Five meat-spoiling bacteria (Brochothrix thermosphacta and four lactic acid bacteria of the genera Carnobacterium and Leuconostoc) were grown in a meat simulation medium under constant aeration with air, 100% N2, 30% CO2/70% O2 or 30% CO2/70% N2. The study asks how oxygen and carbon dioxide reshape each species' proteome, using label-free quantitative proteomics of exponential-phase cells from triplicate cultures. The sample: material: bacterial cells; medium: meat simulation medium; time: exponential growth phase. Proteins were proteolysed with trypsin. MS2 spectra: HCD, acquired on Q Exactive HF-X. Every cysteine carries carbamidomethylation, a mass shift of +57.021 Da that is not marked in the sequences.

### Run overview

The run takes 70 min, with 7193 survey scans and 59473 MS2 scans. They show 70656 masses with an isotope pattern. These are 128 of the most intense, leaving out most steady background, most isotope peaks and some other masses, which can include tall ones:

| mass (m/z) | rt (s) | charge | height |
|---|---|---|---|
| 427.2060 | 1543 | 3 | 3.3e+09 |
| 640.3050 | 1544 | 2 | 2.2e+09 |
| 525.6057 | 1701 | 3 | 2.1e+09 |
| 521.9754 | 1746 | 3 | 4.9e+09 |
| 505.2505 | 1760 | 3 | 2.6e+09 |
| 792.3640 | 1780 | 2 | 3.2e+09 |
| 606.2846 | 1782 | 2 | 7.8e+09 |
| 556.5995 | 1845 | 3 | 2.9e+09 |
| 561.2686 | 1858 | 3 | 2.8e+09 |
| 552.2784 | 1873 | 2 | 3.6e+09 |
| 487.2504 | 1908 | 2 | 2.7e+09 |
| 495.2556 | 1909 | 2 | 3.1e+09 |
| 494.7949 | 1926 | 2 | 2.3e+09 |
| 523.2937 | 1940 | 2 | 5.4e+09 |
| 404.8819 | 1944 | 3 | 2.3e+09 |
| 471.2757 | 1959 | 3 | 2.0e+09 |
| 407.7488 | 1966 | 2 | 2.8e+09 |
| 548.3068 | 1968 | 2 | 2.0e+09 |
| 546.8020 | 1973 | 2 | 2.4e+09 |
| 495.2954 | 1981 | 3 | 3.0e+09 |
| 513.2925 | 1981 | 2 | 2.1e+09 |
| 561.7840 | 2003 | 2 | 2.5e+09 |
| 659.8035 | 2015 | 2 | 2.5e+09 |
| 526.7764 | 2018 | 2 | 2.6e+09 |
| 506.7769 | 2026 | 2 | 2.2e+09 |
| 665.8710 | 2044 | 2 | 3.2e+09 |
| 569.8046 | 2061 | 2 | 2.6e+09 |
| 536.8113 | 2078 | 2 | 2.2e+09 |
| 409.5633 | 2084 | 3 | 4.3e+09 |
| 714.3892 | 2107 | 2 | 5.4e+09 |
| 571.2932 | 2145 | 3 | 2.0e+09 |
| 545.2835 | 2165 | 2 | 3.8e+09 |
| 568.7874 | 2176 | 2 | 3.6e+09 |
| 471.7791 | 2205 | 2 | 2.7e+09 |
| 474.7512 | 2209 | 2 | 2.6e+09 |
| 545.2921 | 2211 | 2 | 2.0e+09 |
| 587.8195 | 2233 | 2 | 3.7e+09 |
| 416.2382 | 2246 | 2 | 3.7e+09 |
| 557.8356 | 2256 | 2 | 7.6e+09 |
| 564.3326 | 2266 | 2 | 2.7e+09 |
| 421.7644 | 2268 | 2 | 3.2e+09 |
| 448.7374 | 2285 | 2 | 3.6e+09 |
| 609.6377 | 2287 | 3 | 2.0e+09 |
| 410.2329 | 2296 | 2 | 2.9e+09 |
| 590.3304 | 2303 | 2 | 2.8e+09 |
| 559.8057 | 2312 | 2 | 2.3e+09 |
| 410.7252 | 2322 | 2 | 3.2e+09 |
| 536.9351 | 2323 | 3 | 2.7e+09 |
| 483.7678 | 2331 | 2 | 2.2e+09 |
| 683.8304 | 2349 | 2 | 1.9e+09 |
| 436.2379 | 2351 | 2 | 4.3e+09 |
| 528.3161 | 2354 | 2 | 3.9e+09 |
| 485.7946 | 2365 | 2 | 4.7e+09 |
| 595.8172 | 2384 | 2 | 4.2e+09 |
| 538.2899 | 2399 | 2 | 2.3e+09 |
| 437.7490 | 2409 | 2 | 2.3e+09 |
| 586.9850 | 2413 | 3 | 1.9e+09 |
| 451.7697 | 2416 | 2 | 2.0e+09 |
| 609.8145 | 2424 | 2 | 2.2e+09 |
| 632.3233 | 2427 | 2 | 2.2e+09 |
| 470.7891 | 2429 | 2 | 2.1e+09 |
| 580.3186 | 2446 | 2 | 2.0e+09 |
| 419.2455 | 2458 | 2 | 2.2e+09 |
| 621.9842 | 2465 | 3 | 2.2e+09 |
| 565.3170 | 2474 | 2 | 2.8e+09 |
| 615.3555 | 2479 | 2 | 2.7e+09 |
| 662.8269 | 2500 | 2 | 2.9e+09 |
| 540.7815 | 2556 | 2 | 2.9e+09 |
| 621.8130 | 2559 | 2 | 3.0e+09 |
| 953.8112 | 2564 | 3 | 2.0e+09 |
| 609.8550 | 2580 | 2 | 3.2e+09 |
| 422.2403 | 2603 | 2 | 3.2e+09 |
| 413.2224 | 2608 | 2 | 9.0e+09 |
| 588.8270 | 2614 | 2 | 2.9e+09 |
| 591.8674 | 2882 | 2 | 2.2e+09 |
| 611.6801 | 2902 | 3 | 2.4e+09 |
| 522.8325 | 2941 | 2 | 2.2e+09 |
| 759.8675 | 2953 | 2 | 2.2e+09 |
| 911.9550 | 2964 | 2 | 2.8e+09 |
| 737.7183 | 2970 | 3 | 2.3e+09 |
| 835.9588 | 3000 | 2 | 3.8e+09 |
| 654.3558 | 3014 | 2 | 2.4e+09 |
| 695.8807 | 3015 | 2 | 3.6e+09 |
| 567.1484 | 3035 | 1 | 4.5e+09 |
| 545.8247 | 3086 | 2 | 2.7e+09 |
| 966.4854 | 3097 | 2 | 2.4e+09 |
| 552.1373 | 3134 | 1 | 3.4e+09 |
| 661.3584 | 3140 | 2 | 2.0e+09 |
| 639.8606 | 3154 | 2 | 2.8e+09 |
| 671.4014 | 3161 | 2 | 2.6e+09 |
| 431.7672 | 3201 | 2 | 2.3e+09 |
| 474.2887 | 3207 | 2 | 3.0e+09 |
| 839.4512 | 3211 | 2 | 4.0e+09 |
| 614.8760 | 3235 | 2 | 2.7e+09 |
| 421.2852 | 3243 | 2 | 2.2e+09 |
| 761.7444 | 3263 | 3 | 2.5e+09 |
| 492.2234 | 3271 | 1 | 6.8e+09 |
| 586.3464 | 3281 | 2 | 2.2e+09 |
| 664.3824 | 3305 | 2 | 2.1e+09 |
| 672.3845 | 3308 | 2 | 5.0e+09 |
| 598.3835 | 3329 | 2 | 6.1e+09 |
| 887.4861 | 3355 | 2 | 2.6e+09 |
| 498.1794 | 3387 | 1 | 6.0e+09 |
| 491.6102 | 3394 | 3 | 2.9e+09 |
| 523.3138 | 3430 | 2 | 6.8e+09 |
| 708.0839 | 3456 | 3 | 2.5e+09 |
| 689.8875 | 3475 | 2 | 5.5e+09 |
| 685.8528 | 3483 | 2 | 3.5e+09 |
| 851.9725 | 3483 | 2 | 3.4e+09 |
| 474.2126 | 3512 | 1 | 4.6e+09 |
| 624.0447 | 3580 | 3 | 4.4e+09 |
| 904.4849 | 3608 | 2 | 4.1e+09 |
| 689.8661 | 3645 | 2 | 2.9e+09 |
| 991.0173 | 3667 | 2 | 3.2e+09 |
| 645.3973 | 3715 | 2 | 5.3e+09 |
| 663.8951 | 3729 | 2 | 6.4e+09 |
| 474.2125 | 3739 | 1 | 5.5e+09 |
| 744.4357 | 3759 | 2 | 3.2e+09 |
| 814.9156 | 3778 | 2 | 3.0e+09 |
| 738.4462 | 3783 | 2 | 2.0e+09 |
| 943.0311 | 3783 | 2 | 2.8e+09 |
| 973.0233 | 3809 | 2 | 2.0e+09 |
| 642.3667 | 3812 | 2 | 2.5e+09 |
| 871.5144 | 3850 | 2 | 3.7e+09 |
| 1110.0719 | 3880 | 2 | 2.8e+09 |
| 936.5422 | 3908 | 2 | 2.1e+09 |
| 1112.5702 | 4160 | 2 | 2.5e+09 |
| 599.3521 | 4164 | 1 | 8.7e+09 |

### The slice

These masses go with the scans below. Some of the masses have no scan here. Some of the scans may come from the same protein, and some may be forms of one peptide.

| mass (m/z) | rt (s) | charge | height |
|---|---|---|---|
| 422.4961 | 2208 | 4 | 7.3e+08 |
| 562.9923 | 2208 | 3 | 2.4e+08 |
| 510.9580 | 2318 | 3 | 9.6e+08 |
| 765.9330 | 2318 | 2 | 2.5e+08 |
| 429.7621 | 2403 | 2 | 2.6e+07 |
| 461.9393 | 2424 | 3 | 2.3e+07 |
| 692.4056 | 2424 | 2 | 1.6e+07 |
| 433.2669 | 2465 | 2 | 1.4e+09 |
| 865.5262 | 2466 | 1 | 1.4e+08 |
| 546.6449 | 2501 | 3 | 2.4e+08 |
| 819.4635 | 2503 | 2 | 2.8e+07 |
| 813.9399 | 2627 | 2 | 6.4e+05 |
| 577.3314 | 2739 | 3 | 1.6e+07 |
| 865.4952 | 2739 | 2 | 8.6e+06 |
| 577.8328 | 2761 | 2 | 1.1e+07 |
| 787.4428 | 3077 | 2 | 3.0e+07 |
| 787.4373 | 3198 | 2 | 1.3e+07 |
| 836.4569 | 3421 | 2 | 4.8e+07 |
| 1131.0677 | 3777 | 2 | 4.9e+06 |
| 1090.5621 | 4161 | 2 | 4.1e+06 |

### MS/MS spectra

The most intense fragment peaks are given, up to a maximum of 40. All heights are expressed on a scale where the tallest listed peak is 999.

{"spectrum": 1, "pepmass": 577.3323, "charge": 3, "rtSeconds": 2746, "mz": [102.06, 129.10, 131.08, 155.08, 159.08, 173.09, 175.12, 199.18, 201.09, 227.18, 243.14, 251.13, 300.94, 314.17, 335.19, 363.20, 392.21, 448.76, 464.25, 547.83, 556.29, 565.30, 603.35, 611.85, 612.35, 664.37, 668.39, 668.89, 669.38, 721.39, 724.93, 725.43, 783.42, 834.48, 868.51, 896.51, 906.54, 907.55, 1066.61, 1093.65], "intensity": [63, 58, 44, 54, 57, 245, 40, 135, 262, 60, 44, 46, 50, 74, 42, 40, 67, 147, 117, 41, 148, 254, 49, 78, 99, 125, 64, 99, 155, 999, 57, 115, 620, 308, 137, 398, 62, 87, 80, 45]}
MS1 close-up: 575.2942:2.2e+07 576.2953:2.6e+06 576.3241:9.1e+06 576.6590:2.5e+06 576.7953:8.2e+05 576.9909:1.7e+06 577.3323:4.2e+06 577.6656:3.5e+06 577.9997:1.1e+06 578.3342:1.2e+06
Peak assignments: y1 at 175.12, y3 at 363.20, y4 at 464.25, y5 at 565.30, y6 at 664.37, y7 at 721.39, y8 at 834.48, b5 at 556.29, b6 at 669.38, b6(2+) at 335.19, b7 at 783.42, b7(2+) at 392.21, b8 at 896.51, b8(2+) at 448.76, b10 at 1066.61, a8 at 868.51, II-28 internal at 199.18, II internal at 227.18, immonium E at 102.06
Proposed peptides:
- RVNEGLNIIGVTTSTR, probability 0.99
Source protein: Ribose-5-phosphate isomerase A (rpiA, A0A5E9H5K3)

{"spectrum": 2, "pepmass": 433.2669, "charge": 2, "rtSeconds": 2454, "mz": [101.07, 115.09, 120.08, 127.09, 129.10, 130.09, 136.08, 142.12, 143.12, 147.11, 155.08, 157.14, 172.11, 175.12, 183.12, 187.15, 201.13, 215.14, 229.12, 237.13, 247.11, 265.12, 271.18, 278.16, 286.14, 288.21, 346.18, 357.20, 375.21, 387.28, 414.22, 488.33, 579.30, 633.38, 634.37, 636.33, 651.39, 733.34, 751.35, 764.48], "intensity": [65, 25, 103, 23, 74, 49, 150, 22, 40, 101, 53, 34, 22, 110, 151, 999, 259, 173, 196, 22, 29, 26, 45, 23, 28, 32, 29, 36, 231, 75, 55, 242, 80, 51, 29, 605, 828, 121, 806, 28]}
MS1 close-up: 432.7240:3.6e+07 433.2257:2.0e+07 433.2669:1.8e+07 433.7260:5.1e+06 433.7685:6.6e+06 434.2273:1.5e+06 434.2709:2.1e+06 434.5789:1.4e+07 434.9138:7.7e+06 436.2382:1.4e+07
Peak assignments: y1 at 175.12, y2 at 288.21, y3 at 387.28, y4 at 488.33, y5 at 651.39, y6 at 764.48, b2 at 215.14, y2-17 at 271.18, y5-18 at 633.38, a2 at 187.15, TV-18 internal at 183.12, TV internal at 201.13, YT-28 internal at 237.13, YT-18 internal at 247.11, YT internal at 265.12, immonium Y at 136.08
Proposed peptides:
- TLYTVIR, probability 0.99
Source protein: Small ribosomal subunit protein uS10 (rpsJ, A0A4R9CKX2)

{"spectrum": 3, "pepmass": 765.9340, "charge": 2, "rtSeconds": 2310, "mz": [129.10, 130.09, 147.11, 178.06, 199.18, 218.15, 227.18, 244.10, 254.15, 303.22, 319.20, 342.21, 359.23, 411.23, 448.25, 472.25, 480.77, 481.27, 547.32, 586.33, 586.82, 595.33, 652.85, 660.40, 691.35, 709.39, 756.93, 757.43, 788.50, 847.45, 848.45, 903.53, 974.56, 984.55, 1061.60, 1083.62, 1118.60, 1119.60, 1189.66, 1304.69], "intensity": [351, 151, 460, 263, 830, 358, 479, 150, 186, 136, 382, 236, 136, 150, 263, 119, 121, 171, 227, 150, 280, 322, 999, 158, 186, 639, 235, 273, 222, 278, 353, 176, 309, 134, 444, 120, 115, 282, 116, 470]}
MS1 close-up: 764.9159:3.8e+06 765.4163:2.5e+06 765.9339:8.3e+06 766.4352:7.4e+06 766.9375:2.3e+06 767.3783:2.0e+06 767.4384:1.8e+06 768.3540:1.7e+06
Peak assignments: y1 at 147.11, y2 at 218.15, y3 at 319.20, y4 at 448.25, y5 at 547.32, y6 at 660.40, y7 at 788.50, y8 at 903.53, y9 at 974.56, y10 at 1061.60, y11 at 1189.66, y11(2+) at 595.33, y12 at 1304.69, y12(2+) at 652.85, y13(2+) at 709.39, b2 at 227.18, b3 at 342.21, b9 at 984.55, b10 at 1083.62, y1-18 at 129.10, y1-17 at 130.09, y11-18(2+) at 586.33, y11-17(2+) at 586.82, a2 at 199.18, prec-18(2+) at 756.93, prec-17(2+) at 757.43, DQ internal at 244.10
Proposed peptides:
- ILDQSADKIVETAK, probability 0.99
Source protein: Small ribosomal subunit protein uS10 (rpsJ, A0A4R9CKX2)

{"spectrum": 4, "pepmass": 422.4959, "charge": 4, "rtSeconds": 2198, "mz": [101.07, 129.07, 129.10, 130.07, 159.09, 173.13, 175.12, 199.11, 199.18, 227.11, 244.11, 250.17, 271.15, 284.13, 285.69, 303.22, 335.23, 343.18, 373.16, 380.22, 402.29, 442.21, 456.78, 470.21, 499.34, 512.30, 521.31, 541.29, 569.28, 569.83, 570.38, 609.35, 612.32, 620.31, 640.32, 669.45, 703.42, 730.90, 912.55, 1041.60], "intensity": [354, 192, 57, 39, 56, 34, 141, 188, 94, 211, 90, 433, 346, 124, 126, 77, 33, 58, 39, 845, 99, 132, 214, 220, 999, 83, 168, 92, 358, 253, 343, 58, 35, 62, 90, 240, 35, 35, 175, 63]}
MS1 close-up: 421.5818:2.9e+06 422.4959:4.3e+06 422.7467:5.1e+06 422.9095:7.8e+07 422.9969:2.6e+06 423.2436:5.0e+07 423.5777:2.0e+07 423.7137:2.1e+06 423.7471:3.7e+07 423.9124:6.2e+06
Compared with scan 3, the neutral mass is about 156.10 Da heavier. Moved by the same mass, divided by the ion's charge: scan 3's y1 to 303.22 (y2 here), y5 to 703.42 (y6 here), y12(2+) to 730.90 (y13(2+) here).
Peak assignments: y1 at 175.12, y2 at 303.22, y6 at 703.42, y11(2+) at 609.35, y13(2+) at 730.90, a2 at 199.18, immonium Q at 101.07
Proposed peptides:
- ILDQSADKIVETAKR, probability 0.90
Source protein: Small ribosomal subunit protein uS10 (rpsJ, A0A4R9CKX2)
Probable co-eluting peptide: GAPEGWVAPVKR, charge 3, m/z 422.91; its peaks: b2 at 129.07, y3 at 402.29, y4 at 499.34, y6 at 669.45, y8 at 912.55, y9 at 1041.60

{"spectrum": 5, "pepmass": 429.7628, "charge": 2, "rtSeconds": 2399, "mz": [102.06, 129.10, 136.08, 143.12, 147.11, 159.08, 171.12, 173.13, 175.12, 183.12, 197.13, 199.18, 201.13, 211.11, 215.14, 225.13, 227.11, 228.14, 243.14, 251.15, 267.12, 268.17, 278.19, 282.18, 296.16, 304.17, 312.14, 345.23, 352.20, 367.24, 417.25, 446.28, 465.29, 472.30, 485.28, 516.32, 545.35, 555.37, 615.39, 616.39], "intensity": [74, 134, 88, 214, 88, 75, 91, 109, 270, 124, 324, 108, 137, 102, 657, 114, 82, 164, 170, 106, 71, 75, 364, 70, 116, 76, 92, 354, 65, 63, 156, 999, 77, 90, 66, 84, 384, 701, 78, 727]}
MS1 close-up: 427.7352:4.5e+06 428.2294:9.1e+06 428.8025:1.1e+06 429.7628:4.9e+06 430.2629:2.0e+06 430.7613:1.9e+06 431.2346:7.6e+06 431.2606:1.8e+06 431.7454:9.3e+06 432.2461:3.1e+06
Peak assignments: y1 at 175.12, y3 at 345.23, y4 at 446.28, y5 at 545.35, y6 at 616.39, b2 at 243.14, b2-18 at 225.13, b3-18 at 296.16, a1 at 102.06, a2 at 215.14, AV-28 internal at 143.12, TG internal at 159.08, AV internal at 171.12, VT-28 internal at 173.13, VT-18 internal at 183.12, VT internal at 201.13
Proposed peptides:
- ELAVTGLR, probability 0.99
Source protein: CDP-diacylglycerol--glycerol-3-phosphate 3-phosphatidyltransferase (pgsA, A0AAW8R8I1)

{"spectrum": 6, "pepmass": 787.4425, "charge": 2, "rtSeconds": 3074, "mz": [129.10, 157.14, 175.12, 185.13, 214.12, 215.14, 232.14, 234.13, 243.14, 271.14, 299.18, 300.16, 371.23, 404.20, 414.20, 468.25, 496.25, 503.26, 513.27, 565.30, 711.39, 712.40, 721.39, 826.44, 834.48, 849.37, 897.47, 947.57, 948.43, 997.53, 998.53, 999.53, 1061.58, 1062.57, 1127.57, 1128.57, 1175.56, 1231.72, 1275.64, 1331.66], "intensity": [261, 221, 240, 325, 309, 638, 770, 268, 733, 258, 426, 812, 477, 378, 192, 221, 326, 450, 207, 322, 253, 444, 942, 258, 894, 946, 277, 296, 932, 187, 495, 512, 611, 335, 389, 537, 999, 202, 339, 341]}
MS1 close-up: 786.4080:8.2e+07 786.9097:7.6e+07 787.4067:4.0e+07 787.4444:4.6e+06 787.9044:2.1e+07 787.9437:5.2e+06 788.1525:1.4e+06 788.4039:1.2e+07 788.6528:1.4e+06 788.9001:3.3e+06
Against scan 1, the neutral mass is about 156.10 Da lighter. Shared peaks include that scan's y1, y5, y7 and y8. Moved by the same mass: scan 1's b6 to 513.27 (b5 here).
Peak assignments: y1 at 175.12, y5 at 565.30, y7 at 721.39, y8 at 834.48, y9 at 947.57, y12 at 1231.72, b2 at 214.12, b5 at 513.27, b5-17 at 496.25, EGL internal at 300.16, IGVT internal at 371.23, NEGL internal at 414.20
Proposed peptides:
- VNEGLNIIGVTTSTR, probability 0.99
Source protein: Ribose-5-phosphate isomerase A (rpiA, A0A5E9H5K3)

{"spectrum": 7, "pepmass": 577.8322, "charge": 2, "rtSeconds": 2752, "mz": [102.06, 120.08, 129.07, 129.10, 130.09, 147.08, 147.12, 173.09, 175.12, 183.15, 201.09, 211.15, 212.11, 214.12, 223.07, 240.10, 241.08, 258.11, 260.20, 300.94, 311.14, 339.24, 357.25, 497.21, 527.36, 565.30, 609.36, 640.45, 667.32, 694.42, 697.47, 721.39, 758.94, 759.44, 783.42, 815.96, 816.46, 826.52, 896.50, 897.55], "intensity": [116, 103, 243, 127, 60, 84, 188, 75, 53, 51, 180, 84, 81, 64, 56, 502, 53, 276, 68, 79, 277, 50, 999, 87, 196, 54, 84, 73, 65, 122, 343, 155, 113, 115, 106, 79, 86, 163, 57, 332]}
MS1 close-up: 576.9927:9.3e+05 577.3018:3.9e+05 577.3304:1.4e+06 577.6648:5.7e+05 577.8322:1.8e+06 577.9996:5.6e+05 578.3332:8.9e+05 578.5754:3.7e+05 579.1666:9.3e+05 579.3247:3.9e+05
Peak assignments: y1 at 147.12, y2 at 260.20, y3 at 357.25, y5 at 527.36, y6 at 640.45, y7 at 697.47, y8 at 826.52, y9 at 897.55, b2 at 258.11, y1-18 at 129.10, y1-17 at 130.09, y3-18 at 339.24, b2-18 at 240.10, b2-17 at 241.08, b3-18 at 311.14, b5-18 at 497.21, b7-18 at 667.32, a1 at 102.06, AE-28 internal at 173.09, IP-28 internal at 183.15, AE internal at 201.09, IP internal at 211.15
Proposed peptides:
- EQAEGLGIPLK, probability 0.99
Source protein: Ribose-5-phosphate isomerase A (rpiA, A0A5E9H5K3)

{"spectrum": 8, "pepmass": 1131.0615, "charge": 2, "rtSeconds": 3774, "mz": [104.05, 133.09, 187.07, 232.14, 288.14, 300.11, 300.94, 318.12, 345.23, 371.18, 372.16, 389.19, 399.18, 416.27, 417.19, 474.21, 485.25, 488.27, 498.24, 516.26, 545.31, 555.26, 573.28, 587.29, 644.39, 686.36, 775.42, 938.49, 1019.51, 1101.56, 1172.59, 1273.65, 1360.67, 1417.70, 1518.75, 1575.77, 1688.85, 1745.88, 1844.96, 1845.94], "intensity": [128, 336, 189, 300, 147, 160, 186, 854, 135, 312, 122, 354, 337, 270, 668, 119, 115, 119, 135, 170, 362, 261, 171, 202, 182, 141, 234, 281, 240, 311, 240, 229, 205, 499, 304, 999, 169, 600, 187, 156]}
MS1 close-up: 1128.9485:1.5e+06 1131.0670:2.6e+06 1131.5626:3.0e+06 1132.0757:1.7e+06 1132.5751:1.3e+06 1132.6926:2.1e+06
Peak assignments: y2 at 232.14, y3 at 345.23, y4 at 416.27, y5 at 545.31, y7 at 775.42, y8 at 938.49, y9 at 1101.56, y10 at 1172.59, y11 at 1273.65, y12 at 1360.67, y13 at 1417.70, y14 at 1518.75, y15 at 1575.77, y16 at 1688.85, y17 at 1745.88, y18 at 1844.96, b2 at 187.07, b3 at 318.12, b4 at 417.19, b5 at 516.26, b6 at 573.28, b7 at 686.36, b3-18 at 300.11, b4-18 at 399.18, b5-18 at 498.24, b6-18 at 555.26, a4 at 389.19, GMV internal at 288.14, immonium M at 104.05
Proposed peptides:
- EGMVVGLGTGSTAYYMVEALGR, probability 0.99
Source protein: Ribose-5-phosphate isomerase A (rpiA, A0A5E9H5K3)

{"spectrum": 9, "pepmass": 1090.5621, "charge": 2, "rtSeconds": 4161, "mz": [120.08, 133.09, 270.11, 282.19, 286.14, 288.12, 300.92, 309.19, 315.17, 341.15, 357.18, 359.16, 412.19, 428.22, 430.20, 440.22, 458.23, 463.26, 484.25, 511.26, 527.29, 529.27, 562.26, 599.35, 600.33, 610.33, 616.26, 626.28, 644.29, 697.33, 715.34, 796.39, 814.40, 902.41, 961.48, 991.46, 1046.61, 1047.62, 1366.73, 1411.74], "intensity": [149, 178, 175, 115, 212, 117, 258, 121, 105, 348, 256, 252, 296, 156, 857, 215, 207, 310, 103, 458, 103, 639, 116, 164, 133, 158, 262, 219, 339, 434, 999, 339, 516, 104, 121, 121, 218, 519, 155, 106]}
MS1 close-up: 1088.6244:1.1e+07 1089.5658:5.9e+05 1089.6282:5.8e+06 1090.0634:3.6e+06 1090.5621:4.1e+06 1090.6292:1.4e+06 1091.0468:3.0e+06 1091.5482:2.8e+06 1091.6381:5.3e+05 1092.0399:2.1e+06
Peak assignments: nothing assigned
Proposed peptides: unknown

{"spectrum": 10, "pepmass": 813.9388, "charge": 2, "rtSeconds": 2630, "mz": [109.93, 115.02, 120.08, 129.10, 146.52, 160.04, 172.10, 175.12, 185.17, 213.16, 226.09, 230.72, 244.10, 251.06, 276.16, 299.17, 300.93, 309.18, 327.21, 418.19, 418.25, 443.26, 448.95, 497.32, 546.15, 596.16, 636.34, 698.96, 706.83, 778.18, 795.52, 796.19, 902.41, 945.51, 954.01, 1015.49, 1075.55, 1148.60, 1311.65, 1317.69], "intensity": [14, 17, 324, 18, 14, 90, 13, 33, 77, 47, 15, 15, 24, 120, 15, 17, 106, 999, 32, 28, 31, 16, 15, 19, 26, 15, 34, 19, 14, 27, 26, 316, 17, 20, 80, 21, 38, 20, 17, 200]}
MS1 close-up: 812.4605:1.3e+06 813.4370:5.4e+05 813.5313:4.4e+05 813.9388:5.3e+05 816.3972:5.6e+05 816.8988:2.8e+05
Peak assignments: nothing assigned
Proposed peptides: no reliable match

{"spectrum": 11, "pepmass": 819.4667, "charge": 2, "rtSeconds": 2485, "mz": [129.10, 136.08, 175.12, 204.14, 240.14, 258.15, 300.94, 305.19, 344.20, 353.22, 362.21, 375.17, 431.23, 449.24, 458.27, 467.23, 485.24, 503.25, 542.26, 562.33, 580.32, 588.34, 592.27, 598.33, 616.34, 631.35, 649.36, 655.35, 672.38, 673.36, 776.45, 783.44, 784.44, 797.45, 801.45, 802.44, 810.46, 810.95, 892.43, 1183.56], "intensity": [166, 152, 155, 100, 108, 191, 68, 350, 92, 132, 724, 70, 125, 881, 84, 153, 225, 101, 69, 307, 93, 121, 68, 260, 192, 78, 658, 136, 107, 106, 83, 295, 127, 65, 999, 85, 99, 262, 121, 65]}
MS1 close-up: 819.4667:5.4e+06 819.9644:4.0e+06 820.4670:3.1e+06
Peak assignments: nothing assigned
Proposed peptides: no peptide assigned

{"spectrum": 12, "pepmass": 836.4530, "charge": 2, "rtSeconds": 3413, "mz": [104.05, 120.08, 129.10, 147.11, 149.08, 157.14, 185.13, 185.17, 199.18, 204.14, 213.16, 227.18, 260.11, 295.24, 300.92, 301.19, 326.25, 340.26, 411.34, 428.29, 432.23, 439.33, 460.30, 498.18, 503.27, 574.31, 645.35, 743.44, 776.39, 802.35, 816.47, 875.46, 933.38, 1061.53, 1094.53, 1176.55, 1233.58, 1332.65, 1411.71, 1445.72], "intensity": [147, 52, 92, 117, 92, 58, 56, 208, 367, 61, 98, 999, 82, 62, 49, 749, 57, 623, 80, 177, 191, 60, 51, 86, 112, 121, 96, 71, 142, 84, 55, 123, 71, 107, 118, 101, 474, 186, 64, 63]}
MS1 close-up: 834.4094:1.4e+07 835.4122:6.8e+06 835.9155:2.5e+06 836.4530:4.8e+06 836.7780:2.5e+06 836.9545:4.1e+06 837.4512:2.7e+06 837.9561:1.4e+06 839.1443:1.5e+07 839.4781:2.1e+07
Peak assignments: y1 at 147.11, y2 at 204.14, y3 at 301.19, y4 at 432.23, y5 at 503.27, y6 at 574.31, y7 at 645.35, y8 at 776.39, y9 at 875.46, y11 at 1061.53, y12 at 1176.55, y13 at 1233.58, y14 at 1332.65, y15 at 1445.72, b2 at 227.18, b3 at 340.26, b4 at 439.33, y1-18 at 129.10, a2 at 199.18, a4 at 411.34, LV-28 internal at 185.17, LV internal at 213.16, LLV internal at 326.25, immonium M at 104.05
Proposed peptides:
- LLLVGDGEVMAAAMPGK, probability 0.99
Source protein: CDP-diacylglycerol--glycerol-3-phosphate 3-phosphatidyltransferase (pgsA, A0AAW8R8I1)

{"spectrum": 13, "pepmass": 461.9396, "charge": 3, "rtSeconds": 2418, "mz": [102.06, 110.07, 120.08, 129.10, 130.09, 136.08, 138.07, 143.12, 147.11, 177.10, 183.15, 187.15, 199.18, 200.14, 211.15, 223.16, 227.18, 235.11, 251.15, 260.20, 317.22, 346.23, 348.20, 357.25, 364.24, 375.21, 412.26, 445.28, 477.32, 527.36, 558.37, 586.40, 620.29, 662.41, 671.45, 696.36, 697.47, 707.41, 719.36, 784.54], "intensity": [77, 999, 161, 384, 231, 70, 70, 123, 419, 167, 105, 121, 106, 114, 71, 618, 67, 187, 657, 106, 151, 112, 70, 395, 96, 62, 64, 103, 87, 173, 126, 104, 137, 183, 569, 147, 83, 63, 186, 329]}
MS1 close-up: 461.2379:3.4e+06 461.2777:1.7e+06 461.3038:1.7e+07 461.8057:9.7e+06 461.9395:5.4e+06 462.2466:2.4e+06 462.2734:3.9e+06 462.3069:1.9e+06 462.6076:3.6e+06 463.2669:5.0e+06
Against scan 7, the neutral mass is about 229.15 Da heavier. Recurring here: scan 7's y1, y2, y3, y5 and y7.
Peak assignments: y1 at 147.11, y2 at 260.20, y3 at 357.25, y5 at 527.36, y7 at 697.47, y1-18 at 129.10, y1-17 at 130.09, immonium E at 102.06
Proposed peptides:
- TKEQAEGLGIPLK, probability 0.90
Source protein: Ribose-5-phosphate isomerase A (rpiA, A0A5E9H5K3)
Probable co-eluting peptide: HLLIQGLK, charge 2, m/z 461.30; its peaks: b2 at 251.15, y3 at 317.22, b3 at 364.24, y4 at 445.28, b4 at 477.32, y5 at 558.37, b6 at 662.41, y6 at 671.45, y7 at 784.54

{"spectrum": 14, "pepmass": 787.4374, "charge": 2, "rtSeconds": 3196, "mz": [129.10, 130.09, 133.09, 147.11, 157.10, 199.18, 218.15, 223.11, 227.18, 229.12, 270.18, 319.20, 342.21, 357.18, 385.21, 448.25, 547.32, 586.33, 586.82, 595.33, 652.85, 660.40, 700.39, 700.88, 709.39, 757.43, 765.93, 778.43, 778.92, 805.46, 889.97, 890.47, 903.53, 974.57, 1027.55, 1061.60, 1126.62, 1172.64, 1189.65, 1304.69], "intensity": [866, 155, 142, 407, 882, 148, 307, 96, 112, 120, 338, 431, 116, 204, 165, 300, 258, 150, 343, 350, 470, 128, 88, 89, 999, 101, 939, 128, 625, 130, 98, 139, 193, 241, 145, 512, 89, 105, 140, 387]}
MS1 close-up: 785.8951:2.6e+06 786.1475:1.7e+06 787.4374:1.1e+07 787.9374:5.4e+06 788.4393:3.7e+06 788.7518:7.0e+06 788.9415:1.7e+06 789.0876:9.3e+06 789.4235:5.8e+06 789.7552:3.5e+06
Against scan 3, this peptide measures about 43.01 Da heavier. The peaks in common include that scan's y8, y9, y10, y11, y11(2+), y12, y12(2+) and y13(2+). Moved by the same mass: that scan's b2 to 270.18, b3 to 385.21, b9 to 1027.55, b10 to 1126.62.
Peak assignments: y1 at 147.11, y2 at 218.15, y3 at 319.20, y4 at 448.25, y5 at 547.32, y6 at 660.40, y8 at 903.53, y9 at 974.57, y10 at 1061.60, y11 at 1189.65, y11(2+) at 595.33, y12 at 1304.69, y12(2+) at 652.85, y13(2+) at 709.39, b1 at 157.10, b2 at 270.18, b3 at 385.21, b9 at 1027.55, b10 at 1126.62, y1-17 at 130.09, y11-17 at 1172.64, y11-18(2+) at 586.33, y11-17(2+) at 586.82, y13-18(2+) at 700.39, y13-17(2+) at 700.88, a1 at 129.10, prec-18(2+) at 778.43, prec-17(2+) at 778.92, LD internal at 229.12, IVE internal at 342.21, LDQ internal at 357.18
Proposed peptides:
- (carb)-ILDQSADKIVETAK, probability 0.85
Source protein: Small ribosomal subunit protein uS10 (rpsJ, A0A4R9CKX2)

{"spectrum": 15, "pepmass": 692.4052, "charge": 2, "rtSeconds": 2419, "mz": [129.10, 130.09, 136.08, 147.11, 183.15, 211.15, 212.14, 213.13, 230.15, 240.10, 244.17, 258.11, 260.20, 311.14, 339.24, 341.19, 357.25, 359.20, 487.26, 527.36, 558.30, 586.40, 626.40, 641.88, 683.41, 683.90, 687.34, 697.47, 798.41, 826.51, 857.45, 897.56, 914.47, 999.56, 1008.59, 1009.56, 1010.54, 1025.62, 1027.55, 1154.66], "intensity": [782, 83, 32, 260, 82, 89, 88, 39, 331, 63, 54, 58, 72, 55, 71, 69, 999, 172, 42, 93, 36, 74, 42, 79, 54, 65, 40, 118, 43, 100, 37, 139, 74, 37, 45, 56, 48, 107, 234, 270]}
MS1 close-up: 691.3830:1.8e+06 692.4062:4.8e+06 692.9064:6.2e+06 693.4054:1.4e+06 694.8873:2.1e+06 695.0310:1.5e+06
The same neutral mass as scan 13, in a different charge state and at about the same time. Recurring here: that scan's y1, y2, y3, y5 and y7.
Peak assignments: y1 at 147.11, y2 at 260.20, y3 at 357.25, y5 at 527.36, y7 at 697.47, y8 at 826.51, y9 at 897.56, y10 at 1025.62, y11 at 1154.66, y12(2+) at 641.88, b2 at 230.15, b3 at 359.20, b4 at 487.26, b5 at 558.30, b6 at 687.34, b8 at 857.45, b9 at 914.47, b10 at 1027.55, y1-18 at 129.10, y1-17 at 130.09, y3-18 at 339.24, y10-17 at 1008.59, b2-18 at 212.14, b2-17 at 213.13, b3-18 at 341.19, b10-17 at 1010.54, a10 at 999.56, IP-28 internal at 183.15, IP internal at 211.15, EQ-18 internal at 240.10, EQ internal at 258.11
Proposed peptides:
- TKEQAEGLGIPLK, probability 0.99
Source protein: Ribose-5-phosphate isomerase A (rpiA, A0A5E9H5K3)

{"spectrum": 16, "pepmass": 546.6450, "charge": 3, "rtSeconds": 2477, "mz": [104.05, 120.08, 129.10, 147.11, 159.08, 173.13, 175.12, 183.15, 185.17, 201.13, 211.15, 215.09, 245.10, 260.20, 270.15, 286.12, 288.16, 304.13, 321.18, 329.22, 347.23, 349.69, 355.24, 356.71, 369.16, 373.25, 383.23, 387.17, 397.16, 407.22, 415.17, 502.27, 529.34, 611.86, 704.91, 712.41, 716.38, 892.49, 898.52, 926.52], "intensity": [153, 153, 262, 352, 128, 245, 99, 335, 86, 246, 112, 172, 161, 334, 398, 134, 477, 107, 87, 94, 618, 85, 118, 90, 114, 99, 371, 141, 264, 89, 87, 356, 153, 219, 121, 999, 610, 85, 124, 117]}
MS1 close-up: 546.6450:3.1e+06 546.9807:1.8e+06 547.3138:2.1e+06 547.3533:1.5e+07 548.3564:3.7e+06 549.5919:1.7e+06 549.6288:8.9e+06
Peak assignments: y1 at 175.12, y4 at 502.27, y6 at 712.41, y6(2+) at 356.71, b8 at 716.38, b9(2+) at 407.22, b10 at 926.52, b7-18(2+) at 321.18, b8-18(2+) at 349.69, a10 at 898.52
Proposed peptides:
- RTGASVSGPIPLPTER, probability 0.90
Source protein: Small ribosomal subunit protein uS10 (rpsJ, A0A4R9CKX2)

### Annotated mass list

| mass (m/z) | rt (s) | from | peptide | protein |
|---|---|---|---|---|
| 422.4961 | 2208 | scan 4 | ILDQSADKIVETAKR | rpsJ |
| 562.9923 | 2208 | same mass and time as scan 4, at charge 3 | ILDQSADKIVETAKR | rpsJ |
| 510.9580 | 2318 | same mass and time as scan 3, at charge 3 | ILDQSADKIVETAK | rpsJ |
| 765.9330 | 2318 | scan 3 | ILDQSADKIVETAK | rpsJ |
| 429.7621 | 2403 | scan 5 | ELAVTGLR | pgsA |
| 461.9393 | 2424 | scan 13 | TKEQAEGLGIPLK | rpiA |
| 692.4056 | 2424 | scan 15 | TKEQAEGLGIPLK | rpiA |
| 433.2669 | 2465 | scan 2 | TLYTVIR | rpsJ |
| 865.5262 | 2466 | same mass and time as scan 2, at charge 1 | TLYTVIR | rpsJ |
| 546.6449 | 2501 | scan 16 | RTGASVSGPIPLPTER | rpsJ |
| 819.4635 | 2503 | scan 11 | unlabelled | - |
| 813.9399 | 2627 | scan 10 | unlabelled | - |
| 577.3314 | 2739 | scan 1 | RVNEGLNIIGVTTSTR | rpiA |
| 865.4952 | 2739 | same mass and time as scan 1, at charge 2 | RVNEGLNIIGVTTSTR | rpiA |
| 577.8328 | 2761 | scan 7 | EQAEGLGIPLK | rpiA |
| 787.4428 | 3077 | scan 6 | VNEGLNIIGVTTSTR | rpiA |
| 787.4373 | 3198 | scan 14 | (carb)-ILDQSADKIVETAK | rpsJ |
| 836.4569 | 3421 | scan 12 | LLLVGDGEVMAAAMPGK | pgsA |
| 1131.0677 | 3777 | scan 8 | EGMVVGLGTGSTAYYMVEALGR | rpiA |
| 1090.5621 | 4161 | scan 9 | unlabelled | - |

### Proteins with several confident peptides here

- Scans 1, 6, 7, 8, 13 and 15: 5 peptides of Ribose-5-phosphate isomerase A (rpiA, A0A5E9H5K3). These scans cover residues 17-67 of its 223 residues.
- Scans 2, 3, 4, 14 and 16: 4 peptides of Small ribosomal subunit protein uS10 (rpsJ, A0A4R9CKX2). These scans cover residues 31-67 of its 116 residues.
- Scans 5 and 12: 2 peptides of CDP-diacylglycerol--glycerol-3-phosphate 3-phosphatidyltransferase (pgsA, A0AAW8R8I1). These scans cover residues 110-134 of its 192 residues.